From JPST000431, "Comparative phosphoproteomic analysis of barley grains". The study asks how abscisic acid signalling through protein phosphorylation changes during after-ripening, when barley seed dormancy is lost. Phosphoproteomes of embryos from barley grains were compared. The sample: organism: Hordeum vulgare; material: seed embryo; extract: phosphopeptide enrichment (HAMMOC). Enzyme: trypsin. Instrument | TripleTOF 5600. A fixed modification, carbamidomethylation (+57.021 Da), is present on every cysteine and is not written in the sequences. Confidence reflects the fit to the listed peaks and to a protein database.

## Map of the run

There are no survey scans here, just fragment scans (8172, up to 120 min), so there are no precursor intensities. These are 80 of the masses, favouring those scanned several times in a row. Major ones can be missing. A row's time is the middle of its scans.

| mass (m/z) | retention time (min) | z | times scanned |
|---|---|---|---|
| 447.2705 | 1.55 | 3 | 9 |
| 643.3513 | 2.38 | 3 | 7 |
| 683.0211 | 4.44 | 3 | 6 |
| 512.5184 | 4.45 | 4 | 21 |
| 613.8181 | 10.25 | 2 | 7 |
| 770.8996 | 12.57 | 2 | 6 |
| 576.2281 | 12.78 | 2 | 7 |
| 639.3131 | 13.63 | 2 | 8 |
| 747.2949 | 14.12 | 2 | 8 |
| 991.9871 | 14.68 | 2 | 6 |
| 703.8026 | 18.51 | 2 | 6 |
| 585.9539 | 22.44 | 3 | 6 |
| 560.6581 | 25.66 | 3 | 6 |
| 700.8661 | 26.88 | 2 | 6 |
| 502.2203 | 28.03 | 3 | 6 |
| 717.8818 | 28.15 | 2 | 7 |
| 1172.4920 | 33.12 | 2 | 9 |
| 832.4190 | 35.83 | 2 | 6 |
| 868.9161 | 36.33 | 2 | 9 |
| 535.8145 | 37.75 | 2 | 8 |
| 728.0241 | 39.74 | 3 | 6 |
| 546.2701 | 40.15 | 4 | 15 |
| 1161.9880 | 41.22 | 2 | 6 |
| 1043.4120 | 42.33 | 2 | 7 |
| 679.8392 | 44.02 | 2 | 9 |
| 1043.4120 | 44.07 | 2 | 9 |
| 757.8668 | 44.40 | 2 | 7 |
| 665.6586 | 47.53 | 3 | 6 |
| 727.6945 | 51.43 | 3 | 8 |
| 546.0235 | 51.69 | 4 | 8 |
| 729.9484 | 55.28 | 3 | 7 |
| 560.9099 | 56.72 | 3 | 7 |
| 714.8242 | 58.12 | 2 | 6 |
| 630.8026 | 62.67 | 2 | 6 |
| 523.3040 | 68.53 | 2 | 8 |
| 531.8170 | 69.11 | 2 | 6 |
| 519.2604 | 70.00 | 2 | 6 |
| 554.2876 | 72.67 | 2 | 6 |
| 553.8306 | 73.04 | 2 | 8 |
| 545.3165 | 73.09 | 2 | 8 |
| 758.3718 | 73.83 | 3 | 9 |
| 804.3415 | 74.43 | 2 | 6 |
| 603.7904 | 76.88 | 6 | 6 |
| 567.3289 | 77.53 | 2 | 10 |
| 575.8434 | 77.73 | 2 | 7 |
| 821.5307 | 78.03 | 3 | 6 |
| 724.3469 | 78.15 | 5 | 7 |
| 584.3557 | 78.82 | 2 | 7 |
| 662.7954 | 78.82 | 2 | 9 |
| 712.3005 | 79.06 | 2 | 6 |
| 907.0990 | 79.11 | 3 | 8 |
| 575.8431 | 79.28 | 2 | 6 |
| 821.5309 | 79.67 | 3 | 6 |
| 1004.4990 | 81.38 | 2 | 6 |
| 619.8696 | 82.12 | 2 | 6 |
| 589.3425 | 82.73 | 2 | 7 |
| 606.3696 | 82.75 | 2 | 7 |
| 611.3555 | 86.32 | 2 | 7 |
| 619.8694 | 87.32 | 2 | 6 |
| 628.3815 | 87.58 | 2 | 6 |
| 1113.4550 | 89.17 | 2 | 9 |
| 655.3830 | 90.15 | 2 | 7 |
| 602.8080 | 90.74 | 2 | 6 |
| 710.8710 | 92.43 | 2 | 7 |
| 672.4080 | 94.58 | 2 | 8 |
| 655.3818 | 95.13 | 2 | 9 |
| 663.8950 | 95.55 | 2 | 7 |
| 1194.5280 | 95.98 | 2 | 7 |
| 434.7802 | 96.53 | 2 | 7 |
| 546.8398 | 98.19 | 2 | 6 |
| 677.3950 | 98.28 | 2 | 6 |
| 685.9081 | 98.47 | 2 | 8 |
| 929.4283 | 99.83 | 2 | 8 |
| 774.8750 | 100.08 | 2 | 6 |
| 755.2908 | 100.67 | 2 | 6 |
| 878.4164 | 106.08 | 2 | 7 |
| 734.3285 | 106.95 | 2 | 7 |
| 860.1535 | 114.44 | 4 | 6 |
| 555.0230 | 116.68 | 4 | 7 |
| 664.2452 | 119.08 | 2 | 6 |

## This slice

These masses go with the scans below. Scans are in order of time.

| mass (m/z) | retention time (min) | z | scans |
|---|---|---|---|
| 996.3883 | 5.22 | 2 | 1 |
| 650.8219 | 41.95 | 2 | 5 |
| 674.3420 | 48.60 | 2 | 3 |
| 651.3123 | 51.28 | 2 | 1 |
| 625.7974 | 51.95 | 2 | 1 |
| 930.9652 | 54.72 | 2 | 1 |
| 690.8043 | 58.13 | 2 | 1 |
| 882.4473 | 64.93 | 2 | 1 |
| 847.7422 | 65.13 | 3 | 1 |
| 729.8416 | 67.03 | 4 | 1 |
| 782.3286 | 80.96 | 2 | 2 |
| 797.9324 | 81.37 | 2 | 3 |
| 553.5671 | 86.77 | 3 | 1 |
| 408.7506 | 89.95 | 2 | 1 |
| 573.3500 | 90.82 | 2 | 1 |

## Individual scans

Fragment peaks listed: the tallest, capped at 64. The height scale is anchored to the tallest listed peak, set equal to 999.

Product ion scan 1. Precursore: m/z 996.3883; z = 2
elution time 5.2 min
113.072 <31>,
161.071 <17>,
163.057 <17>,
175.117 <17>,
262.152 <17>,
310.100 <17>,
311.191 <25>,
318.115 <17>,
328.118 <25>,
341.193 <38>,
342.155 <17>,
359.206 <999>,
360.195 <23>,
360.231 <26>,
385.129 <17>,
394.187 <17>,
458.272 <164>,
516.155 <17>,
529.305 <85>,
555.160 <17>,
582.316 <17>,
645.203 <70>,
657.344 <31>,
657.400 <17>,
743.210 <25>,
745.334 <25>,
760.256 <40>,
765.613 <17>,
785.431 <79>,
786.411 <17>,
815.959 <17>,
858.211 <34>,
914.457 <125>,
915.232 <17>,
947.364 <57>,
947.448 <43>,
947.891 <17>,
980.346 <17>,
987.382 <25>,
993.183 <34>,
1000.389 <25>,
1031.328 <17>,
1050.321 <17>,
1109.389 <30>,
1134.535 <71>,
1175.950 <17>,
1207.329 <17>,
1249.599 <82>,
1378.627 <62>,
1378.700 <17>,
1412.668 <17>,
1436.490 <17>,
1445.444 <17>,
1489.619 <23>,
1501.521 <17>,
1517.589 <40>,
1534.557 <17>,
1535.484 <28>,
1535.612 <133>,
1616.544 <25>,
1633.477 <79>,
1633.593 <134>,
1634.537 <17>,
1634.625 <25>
Interpretation: GMES[Phospho]EEDGYEQQAVPSR (firm, 99%)
Identified fragments: y1 (175.117), y2 (262.152), y3 (359.206), y4 (458.272), y5 (529.305), y7 (785.431), y8 (914.457), y10 (1134.535), y11 (1249.599), y12 (1378.627), b3 (318.115), b6 (743.210), b7 (858.211), b8 (915.232), b10 (1207.329), b14 (1633.593), y3-18 (341.193), y13-18^2+ (745.334), b7-98 (760.256), b9-98 (980.346), b10-98 (1109.389), b12-18 (1445.444), b14-98 (1535.612), b14-17 (1616.544), a2 (161.071), precursor-18^2+ (987.382)

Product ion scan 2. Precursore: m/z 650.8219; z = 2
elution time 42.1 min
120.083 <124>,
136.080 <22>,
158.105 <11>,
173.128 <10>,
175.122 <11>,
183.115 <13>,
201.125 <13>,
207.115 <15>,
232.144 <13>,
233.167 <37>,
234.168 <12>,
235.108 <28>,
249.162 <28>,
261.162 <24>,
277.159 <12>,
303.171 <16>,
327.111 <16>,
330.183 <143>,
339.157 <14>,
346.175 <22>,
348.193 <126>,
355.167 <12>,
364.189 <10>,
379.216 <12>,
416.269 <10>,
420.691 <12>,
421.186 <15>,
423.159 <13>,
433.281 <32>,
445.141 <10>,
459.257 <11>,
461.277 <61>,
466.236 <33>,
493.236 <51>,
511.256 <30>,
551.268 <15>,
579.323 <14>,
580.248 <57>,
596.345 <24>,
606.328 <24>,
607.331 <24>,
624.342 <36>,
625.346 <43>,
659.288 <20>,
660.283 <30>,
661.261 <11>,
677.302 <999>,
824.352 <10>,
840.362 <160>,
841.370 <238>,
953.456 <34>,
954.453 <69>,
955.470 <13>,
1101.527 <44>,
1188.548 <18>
Interpretation: LSFLYPSCTGR (firm, 99%)
Identified fragments: y1 (175.122), y2 (232.144), y5 (580.248), y6 (677.302), y6^2+ (339.157), y7 (840.362), y7^2+ (420.691), y8 (953.456), b2 (201.125), b3 (348.193), b4 (461.277), b5 (624.342), y6-18 (659.288), y6-17 (660.283), b2-18 (183.115), b3-18 (330.183), b5-18 (606.328), a2 (173.128), a4 (433.281), a5 (596.345), int(SF-28) (207.115), int(FL-28) (233.167), int(SF) (235.108), int(FL) (261.162), int(SFLY) (511.256), Imm-F (120.083)

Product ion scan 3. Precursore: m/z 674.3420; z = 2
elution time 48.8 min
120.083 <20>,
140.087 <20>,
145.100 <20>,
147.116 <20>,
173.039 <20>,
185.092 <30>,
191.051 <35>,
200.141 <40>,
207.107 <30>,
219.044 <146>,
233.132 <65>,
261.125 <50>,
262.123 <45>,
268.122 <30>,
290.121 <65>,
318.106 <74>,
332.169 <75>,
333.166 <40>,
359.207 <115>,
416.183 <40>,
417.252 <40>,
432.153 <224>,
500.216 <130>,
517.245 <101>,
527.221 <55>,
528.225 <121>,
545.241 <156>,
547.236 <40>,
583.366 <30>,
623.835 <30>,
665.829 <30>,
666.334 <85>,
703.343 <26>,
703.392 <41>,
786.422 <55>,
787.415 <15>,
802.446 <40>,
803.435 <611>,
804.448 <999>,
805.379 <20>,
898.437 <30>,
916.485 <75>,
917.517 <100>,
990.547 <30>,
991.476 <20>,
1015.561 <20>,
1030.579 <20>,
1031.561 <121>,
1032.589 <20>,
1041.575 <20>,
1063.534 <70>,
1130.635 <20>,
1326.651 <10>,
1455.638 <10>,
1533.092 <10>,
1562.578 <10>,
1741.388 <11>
Interpretation: CGVN[Deamidated]IPYAISPR (tentative, 60%); else anything else (tentative, 40%)
Identified fragments: y3 (359.207), y7 (803.435), y9 (1031.561), y10 (1130.635), b4 (432.153), b5 (545.241), y7-17 (786.422), b5-18 (527.221), b5-17 (528.225), a5 (517.245), precursor-17^2+ (665.829)

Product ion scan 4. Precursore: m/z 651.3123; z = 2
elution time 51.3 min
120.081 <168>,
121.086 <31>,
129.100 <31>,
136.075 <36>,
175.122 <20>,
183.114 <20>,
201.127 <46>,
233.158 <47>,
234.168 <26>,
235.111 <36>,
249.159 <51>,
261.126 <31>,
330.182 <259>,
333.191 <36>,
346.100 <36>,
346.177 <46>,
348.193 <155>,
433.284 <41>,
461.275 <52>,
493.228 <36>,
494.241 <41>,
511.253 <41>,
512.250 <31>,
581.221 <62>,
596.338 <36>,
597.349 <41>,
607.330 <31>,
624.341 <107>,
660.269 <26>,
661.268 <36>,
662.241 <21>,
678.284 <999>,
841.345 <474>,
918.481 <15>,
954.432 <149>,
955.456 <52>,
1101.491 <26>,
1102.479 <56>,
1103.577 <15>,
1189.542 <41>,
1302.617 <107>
Interpretation: none found

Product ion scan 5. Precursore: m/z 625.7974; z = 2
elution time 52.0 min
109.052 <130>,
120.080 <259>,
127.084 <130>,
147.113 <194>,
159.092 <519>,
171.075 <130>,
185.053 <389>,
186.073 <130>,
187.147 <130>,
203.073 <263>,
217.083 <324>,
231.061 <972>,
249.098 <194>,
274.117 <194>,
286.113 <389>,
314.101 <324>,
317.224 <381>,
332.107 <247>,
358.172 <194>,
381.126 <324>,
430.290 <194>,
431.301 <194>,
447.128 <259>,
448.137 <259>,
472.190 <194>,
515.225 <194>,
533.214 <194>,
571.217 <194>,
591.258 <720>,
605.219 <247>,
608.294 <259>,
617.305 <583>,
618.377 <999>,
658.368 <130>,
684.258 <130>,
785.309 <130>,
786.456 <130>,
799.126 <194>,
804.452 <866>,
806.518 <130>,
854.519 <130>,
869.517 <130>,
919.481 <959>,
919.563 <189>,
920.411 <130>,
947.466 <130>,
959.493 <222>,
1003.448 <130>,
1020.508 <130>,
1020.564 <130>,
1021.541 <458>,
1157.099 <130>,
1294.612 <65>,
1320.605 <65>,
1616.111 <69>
Interpretation: DDTDWSTLGLK (firm, 99%)
Identified fragments: y1 (147.113), y3 (317.224), y6 (618.377), y7 (804.452), y8 (919.481), b2 (231.061), b3 (332.107), b4 (447.128), y7-18 (786.456), b3-18 (314.101), Imm-W (159.092)

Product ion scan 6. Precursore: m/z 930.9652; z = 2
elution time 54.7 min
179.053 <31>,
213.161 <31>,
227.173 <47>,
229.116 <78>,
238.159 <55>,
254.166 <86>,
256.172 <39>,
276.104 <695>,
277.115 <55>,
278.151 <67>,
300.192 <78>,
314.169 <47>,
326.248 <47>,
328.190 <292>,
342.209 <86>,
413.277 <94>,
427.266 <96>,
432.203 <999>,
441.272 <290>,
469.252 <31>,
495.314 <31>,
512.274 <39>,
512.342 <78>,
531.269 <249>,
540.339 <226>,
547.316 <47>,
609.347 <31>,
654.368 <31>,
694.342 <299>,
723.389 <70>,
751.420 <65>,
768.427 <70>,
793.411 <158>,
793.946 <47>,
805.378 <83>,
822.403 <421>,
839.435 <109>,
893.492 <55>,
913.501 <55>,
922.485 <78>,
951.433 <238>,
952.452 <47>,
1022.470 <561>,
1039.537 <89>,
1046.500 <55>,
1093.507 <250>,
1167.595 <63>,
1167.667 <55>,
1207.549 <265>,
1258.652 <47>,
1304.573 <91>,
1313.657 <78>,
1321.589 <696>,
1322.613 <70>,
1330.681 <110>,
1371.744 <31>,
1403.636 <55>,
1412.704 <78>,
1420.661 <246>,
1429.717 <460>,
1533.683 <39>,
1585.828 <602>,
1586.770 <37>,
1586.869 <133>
Interpretation: VDILVNNAAEQYVRPC (firm, 99%)
Identified fragments: y2 (276.104), y3 (432.203), y4 (531.269), y5 (694.342), y6 (822.403), y7 (951.433), y8 (1022.470), y9 (1093.507), y10 (1207.549), y11 (1321.589), y12 (1420.661), b3 (328.190), b4 (441.272), b5 (540.339), b7 (768.427), b10 (1039.537), b11 (1167.595), b12 (1330.681), b13 (1429.717), b14 (1585.828), b14^2+ (793.411), y6-17 (805.378), y11-17 (1304.573), y12-17 (1403.636), b13-17 (1412.704), a3 (300.192), a4 (413.277), a5 (512.342), int(LV) (213.161), int(IL) (227.173), int(DI) (229.116)

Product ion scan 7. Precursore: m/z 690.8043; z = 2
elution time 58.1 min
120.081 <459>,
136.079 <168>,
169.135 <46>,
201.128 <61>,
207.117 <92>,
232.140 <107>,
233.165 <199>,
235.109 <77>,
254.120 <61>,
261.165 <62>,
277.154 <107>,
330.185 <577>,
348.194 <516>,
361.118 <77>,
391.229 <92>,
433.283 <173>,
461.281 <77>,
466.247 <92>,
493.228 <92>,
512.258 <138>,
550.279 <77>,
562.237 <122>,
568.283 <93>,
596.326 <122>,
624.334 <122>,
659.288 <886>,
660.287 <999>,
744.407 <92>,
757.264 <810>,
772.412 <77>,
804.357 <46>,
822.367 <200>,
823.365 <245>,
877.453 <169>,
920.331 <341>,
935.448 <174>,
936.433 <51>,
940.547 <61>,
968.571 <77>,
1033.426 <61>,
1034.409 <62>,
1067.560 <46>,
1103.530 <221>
Against scan 2, the neutral mass is about 79.96 Da heavier. The peaks in common include scan 2's b3, b4, b5 and y2. Shifted by that mass: scan 2's y6 to 757.264, y7 to 920.331, y8 to 1033.426.
Interpretation: LSFLYPS[Phospho]CTGR (fair, 75%); else LSFLYPSCT[Phospho]GR (speculative, 20%)
Identified fragments, assuming the first: y2 (232.140), y4 (493.228), y6 (757.264), y7 (920.331), y8 (1033.426), b3 (348.194), b4 (461.281), b5 (624.334), y5-98 (562.237), y6-98 (659.288), y7-98 (822.367), y8-98 (935.448), b3-18 (330.185), a4 (433.283), int(SF) (235.109), int(LY) (277.154), Imm-F (120.081)

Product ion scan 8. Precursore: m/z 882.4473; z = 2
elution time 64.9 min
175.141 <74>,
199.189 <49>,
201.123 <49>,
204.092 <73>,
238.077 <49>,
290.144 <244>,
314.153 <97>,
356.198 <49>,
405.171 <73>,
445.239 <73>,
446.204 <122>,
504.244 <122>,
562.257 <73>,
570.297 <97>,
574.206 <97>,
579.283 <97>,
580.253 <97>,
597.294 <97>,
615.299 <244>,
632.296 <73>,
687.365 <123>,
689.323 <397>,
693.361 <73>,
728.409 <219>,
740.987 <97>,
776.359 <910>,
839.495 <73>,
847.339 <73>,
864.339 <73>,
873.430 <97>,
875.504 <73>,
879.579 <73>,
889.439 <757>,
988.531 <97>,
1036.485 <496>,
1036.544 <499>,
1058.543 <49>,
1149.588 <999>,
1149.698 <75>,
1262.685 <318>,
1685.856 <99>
Interpretation: STAGGQILFLSGQVDDR (firm, 99%)
Identified fragments: y2 (290.144), y3 (405.171), y4 (504.244), y5 (632.296), y6 (689.323), y7 (776.359), y8 (889.439), y10 (1149.588), y11 (1262.685), b7 (615.299), b10 (988.531), y12-17^2+ (687.365), b7-18 (597.294), b11-17 (1058.543), precursor-18^2+ (873.430), int(LS) (201.123)

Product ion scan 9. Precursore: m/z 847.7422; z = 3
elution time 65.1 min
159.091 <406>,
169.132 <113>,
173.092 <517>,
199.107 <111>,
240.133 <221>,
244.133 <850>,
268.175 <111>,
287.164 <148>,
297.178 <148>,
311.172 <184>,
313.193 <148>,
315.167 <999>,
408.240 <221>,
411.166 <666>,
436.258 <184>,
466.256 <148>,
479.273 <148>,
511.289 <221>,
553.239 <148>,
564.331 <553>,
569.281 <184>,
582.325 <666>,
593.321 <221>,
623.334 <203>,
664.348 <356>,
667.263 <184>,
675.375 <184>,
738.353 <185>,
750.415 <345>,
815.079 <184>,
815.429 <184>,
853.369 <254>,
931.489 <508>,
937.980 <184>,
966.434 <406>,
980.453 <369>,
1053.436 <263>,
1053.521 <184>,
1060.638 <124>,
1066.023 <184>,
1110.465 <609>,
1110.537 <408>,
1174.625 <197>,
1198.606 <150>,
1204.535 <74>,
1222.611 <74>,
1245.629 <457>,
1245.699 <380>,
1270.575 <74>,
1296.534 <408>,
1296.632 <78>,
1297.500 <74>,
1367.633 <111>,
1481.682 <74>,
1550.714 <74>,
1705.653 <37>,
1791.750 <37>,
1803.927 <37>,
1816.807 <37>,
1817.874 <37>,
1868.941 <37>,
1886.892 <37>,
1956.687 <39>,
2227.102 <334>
Interpretation: TAAAPVAPAPAAANAWGSLDANAAS[Phospho]PK (firm, 99%)
Identified fragments: y3 (411.166), y5 (553.239), y9 (966.434), y20^2+ (980.453), b2 (173.092), b3 (244.133), b4 (315.167), b6 (511.289), b7 (582.325), b9 (750.415), b14 (1174.625), precursor-98^3+ (815.079), int(AAP) (240.133), int(AAAP) (311.172), int(PVAPA) (436.258), Imm-W (159.091)

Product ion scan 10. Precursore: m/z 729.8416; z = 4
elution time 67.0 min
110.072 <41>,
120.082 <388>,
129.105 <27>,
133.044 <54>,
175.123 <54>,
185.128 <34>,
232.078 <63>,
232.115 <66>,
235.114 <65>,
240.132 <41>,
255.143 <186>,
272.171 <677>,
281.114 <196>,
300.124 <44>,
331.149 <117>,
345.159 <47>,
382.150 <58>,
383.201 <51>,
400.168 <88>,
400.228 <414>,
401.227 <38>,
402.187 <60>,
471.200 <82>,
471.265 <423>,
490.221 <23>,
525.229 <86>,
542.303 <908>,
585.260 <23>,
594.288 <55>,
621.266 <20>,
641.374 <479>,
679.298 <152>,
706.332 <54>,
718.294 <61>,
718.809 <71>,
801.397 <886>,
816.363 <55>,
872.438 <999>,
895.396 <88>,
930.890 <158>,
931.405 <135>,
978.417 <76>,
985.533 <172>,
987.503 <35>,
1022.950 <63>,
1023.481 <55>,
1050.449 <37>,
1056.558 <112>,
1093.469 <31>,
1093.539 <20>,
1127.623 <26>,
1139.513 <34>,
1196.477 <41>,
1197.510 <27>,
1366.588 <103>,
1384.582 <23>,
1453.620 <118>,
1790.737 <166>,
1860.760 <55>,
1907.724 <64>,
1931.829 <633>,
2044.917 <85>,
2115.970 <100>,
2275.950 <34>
Interpretation: DFHAAHPSDAFSTSFGGGAALACVAAQPR (firm, 99%)
Identified fragments: y2 (272.171), y3 (400.228), y4 (471.265), y5 (542.303), y6 (641.374), y7 (801.397), y8 (872.438), y9 (985.533), y10 (1056.558), b3 (400.168), b4 (471.200), b6 (679.298), b9 (978.417), b10^2+ (525.229), b13 (1384.582), b18^2+ (895.396), b19 (1860.760), b19^2+ (930.890), b20 (1931.829), b21 (2044.917), b21^2+ (1022.950), b22 (2115.970), b23 (2275.950), y2-17 (255.143), y3-17 (383.201), b3-18 (382.150), b6-18^2+ (331.149), b13-18 (1366.588), b14-18 (1453.620), int(AL) (185.128), int(LAC) (345.159), Imm-H (110.072), Imm-F (120.082), Imm-C(cam) (133.044)

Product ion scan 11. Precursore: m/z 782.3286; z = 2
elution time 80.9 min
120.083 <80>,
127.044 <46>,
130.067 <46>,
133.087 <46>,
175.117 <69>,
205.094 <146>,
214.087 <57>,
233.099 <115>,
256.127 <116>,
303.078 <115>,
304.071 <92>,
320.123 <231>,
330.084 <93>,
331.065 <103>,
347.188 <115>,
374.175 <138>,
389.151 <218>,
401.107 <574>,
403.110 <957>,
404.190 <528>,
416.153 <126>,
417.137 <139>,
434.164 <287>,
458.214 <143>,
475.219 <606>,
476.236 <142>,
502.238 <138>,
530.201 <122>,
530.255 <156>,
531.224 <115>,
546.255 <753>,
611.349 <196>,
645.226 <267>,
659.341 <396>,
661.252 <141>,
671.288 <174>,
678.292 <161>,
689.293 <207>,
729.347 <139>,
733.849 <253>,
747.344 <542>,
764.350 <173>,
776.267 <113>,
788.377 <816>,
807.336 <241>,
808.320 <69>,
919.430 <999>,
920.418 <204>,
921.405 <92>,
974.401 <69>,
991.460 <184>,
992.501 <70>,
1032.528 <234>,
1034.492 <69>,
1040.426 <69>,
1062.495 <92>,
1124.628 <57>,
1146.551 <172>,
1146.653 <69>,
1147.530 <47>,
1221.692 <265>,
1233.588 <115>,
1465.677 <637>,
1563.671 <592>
Interpretation: S[Phospho]YSNLMELAAGGDR (firm, 98%)
Identified fragments: y1 (175.117), y4 (404.190), y5 (475.219), y6 (546.255), y7 (659.341), y8 (788.377), y9 (919.430), y10 (1032.528), y11 (1146.551), y12 (1233.588), b2 (331.065), b5 (645.226), b6 (776.267), b3-98 (320.123), b4-98 (434.164), b6-98 (678.292), b7-98 (807.336), b8-98 (920.418), b9-98 (991.460), b10-98 (1062.495), a2 (303.078), int(LME) (374.175)

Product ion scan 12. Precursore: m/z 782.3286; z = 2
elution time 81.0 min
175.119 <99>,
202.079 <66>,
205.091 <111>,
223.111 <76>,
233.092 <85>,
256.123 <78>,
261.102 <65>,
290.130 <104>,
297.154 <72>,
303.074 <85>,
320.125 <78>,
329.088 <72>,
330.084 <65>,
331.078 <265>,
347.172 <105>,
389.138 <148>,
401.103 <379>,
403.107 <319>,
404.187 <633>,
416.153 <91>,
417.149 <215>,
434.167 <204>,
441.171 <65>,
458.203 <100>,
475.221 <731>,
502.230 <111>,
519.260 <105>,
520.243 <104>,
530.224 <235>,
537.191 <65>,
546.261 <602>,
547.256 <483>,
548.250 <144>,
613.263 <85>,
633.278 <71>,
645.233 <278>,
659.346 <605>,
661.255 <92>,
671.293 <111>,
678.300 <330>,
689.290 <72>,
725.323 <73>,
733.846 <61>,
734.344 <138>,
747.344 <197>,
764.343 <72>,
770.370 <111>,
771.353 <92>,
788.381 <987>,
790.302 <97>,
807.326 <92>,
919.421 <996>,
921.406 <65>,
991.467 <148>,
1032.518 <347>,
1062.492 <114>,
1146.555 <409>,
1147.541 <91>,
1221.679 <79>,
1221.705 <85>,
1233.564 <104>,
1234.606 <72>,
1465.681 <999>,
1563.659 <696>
Same precursor as scan 11 and at about the same time. The peaks in common include scan 11's y4, y5, y6, y7, y8, y9, y10 and y11.
Interpretation: S[Phospho]YSNLMELAAGGDR (good, 90%); else SYS[Phospho]NLMELAAGGDR (speculative, 10%)
Identified fragments, assuming the first: y1 (175.119), y3 (347.172), y4 (404.187), y5 (475.221), y6 (546.261), y7 (659.346), y8 (788.381), y9 (919.421), y10 (1032.518), y11 (1146.555), b5 (645.233), y5-17 (458.203), y8-18 (770.370), y8-17 (771.353), b2-98 (233.092), b3-98 (320.125), b4-98 (434.167), b5-98 (547.256), b6-98 (678.300), b7-98 (807.326), b9-98 (991.467), b10-98 (1062.492), a2 (303.074)

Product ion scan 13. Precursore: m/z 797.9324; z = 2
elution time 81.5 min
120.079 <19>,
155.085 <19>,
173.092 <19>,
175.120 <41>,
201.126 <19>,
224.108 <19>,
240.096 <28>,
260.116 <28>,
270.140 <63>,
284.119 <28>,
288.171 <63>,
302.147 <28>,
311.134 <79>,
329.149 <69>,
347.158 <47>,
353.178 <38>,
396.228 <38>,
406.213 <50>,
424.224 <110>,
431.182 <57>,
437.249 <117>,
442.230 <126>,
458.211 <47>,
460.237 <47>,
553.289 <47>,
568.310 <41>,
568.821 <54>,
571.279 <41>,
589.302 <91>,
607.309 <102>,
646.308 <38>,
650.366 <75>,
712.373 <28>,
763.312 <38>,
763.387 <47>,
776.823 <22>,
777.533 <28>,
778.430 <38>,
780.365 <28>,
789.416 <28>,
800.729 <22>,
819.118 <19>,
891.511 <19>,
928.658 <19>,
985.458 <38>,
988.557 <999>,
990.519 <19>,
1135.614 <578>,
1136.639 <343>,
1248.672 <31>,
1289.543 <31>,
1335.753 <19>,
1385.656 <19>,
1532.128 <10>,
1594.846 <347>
Interpretation: ATSSIFPLQNVYVR (firm, 99%)
Identified fragments: y1 (175.120), y3 (437.249), y5 (650.366), y6 (778.430), y7 (891.511), y8 (988.557), y9 (1135.614), y9^2+ (568.310), y11 (1335.753), b2 (173.092), b4 (347.158), b5 (460.237), b6 (607.309), b4-18 (329.149), b5-18 (442.230), b6-18 (589.302), precursor-17^2+ (789.416), int(SI) (201.126), Imm-F (120.079)

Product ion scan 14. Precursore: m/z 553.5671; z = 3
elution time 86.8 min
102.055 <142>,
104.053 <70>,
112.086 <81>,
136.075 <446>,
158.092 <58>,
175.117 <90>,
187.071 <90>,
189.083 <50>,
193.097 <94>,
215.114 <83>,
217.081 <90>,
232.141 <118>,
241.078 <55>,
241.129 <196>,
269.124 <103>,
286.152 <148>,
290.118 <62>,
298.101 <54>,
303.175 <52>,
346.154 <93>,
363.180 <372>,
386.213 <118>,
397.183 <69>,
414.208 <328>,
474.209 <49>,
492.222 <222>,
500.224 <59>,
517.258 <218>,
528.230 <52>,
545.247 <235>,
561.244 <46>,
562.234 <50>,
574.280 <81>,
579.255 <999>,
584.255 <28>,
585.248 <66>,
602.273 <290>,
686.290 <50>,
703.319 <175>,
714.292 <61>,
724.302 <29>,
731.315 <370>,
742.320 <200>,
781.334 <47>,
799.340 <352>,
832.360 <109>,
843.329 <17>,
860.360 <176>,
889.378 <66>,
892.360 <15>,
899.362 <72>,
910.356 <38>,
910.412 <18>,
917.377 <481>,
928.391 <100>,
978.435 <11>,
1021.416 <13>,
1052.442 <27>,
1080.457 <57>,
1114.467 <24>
Interpretation: REQMGEEGYSEMGR (firm, 99%)
Identified fragments: y1 (175.117), y2 (232.141), y3 (363.180), y4 (492.222), y5 (579.255), y6 (742.320), y7 (799.340), y8 (928.391), y10 (1114.467), b2 (286.152), b3 (414.208), b4 (545.247), b5 (602.273), b6 (731.315), b7 (860.360), b8 (917.377), b9 (1080.457), b12^2+ (714.292), y1-17 (158.092), y2-17 (215.114), y3-17 (346.154), y4-18 (474.209), y5-18 (561.244), y5-17 (562.234), y6-18 (724.302), y7-18 (781.334), y8-18 (910.356), b2-17 (269.124), b3-17 (397.183), b4-17 (528.230), b5-18 (584.255), b5-17 (585.248), b7-17 (843.329), b8-18 (899.362), a3 (386.213), a4 (517.258), a5 (574.280), a6 (703.319), a7 (832.360), a9 (1052.442), int(GE) (187.071), int(SE) (217.081), Imm-E (102.055), Imm-M (104.053), Imm-R-17 (112.086), Imm-Y (136.075)

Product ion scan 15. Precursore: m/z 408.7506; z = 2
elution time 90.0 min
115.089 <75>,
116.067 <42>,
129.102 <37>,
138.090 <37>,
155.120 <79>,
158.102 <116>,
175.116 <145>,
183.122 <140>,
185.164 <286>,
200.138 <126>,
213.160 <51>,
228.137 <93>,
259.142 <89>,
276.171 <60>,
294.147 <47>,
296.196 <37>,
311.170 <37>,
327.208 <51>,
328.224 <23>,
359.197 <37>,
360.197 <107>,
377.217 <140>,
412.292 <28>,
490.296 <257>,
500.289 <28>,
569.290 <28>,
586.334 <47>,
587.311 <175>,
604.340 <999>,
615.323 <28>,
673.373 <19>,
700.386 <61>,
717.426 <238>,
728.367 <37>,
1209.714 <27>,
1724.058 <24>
Interpretation: VLNITTR (firm, 99%)
Identified fragments: y1 (175.116), y2 (276.171), y3 (377.217), y4 (490.296), y5 (604.340), y6 (717.426), b2 (213.160), b3 (327.208), y2-17 (259.142), y3-18 (359.197), y5-18 (586.334), y5-17 (587.311), y6-17 (700.386), a2 (185.164), int(LN-28) (200.138), int(LN) (228.137)

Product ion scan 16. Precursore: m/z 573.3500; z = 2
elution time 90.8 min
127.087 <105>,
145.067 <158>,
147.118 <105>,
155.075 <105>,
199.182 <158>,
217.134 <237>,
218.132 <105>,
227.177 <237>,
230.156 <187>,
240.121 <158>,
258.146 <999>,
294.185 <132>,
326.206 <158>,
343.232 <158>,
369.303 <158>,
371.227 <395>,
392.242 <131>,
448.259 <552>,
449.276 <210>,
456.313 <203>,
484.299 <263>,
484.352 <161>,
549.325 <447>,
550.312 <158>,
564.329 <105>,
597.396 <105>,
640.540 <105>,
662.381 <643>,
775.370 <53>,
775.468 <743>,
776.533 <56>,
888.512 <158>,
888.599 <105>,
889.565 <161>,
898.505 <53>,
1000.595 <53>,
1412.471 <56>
Interpretation: SGLLLITGPFK (firm, 99%)
Identified fragments: y2 (294.185), y4 (448.259), y6 (662.381), y7 (775.468), b3 (258.146), b4 (371.227), b6 (597.396), a4 (343.232), int(LL) (227.177)

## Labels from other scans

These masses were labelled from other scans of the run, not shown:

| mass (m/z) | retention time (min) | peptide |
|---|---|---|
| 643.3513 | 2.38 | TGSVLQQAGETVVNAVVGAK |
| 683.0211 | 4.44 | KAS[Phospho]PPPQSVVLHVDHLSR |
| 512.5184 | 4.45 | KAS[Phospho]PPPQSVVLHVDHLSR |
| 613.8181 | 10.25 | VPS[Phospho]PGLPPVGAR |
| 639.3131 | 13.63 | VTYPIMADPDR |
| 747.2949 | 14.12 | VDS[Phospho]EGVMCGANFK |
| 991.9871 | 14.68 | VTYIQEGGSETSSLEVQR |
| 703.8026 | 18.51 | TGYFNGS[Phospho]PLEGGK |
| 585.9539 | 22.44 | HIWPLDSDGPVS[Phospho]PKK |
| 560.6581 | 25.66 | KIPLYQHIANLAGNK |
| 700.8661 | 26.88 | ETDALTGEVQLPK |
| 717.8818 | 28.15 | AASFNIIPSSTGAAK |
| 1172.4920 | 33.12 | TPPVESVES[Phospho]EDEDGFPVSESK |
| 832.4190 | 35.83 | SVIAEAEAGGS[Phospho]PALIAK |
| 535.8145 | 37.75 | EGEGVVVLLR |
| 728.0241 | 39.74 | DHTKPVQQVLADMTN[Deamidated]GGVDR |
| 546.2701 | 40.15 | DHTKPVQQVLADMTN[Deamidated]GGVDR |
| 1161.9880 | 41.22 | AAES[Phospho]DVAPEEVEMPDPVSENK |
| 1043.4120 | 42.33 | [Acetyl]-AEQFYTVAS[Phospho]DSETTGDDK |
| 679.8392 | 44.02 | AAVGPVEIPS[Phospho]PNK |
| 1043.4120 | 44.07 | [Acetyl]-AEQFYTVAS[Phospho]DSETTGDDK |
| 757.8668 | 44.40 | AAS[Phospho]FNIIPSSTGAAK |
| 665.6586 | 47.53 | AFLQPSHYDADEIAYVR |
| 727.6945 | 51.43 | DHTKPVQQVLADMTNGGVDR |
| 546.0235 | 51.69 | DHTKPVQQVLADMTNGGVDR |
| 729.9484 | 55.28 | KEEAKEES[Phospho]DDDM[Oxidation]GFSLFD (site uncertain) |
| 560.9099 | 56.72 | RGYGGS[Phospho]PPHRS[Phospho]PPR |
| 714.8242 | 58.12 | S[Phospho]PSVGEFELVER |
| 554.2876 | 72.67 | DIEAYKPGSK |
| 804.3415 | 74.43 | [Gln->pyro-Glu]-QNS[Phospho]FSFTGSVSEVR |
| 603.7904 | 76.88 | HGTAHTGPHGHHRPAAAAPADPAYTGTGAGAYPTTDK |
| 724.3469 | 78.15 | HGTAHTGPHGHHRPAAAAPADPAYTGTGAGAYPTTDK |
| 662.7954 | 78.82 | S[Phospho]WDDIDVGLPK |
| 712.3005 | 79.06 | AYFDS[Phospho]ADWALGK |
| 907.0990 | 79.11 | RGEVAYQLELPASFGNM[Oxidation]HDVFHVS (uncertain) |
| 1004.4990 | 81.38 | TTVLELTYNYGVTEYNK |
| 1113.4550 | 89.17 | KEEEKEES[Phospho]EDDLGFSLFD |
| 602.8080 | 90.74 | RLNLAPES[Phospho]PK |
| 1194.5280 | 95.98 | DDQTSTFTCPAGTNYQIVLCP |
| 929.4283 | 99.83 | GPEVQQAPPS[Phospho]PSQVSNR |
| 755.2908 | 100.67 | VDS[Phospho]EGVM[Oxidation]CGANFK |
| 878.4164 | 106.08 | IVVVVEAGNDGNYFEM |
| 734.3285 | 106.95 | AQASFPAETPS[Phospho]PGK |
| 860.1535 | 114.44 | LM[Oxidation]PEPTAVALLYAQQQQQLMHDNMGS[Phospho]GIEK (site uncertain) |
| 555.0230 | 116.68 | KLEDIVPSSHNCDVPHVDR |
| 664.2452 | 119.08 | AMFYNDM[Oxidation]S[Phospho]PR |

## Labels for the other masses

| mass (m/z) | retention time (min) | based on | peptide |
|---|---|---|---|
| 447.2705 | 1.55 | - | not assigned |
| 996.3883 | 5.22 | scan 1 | GMES[Phospho]EEDGYEQQAVPSR |
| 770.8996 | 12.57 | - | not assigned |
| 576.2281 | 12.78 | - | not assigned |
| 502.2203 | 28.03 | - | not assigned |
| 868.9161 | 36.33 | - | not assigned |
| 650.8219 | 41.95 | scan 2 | LSFLYPSCTGR |
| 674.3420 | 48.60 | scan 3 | CGVN[Deamidated]IPYAISPR (uncertain) |
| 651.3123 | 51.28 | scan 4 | not assigned |
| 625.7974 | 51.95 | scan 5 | DDTDWSTLGLK |
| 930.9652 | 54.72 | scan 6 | VDILVNNAAEQYVRPC |
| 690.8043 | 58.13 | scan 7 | LSFLYPS[Phospho]CTGR (site uncertain) |
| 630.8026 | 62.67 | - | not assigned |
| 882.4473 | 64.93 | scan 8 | STAGGQILFLSGQVDDR |
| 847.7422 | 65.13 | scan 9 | TAAAPVAPAPAAANAWGSLDANAAS[Phospho]PK |
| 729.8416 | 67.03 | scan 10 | DFHAAHPSDAFSTSFGGGAALACVAAQPR |
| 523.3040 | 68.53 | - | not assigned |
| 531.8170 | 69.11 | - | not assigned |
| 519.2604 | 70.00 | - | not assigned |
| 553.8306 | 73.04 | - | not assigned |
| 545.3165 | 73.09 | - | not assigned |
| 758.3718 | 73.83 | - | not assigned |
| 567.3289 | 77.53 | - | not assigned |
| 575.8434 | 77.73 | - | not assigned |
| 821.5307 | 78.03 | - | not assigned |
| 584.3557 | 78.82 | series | probably an ethoxylated polymer, in a series with steps of C2H4O |
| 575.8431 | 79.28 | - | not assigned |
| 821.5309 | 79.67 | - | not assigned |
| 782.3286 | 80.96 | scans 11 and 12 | S[Phospho]YSNLMELAAGGDR |
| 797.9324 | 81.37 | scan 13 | ATSSIFPLQNVYVR |
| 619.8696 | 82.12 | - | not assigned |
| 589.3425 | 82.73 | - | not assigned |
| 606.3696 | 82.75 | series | probably an ethoxylated polymer, in a series with steps of C2H4O |
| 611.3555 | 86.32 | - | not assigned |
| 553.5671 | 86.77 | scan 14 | REQMGEEGYSEMGR |
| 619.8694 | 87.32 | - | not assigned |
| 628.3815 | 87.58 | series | probably an ethoxylated polymer, in a series with steps of C2H4O |
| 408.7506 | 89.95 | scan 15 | VLNITTR |
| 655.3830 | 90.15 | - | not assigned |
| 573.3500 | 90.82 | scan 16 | SGLLLITGPFK |
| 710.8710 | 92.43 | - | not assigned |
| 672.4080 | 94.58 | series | probably an ethoxylated polymer, in a series with steps of C2H4O |
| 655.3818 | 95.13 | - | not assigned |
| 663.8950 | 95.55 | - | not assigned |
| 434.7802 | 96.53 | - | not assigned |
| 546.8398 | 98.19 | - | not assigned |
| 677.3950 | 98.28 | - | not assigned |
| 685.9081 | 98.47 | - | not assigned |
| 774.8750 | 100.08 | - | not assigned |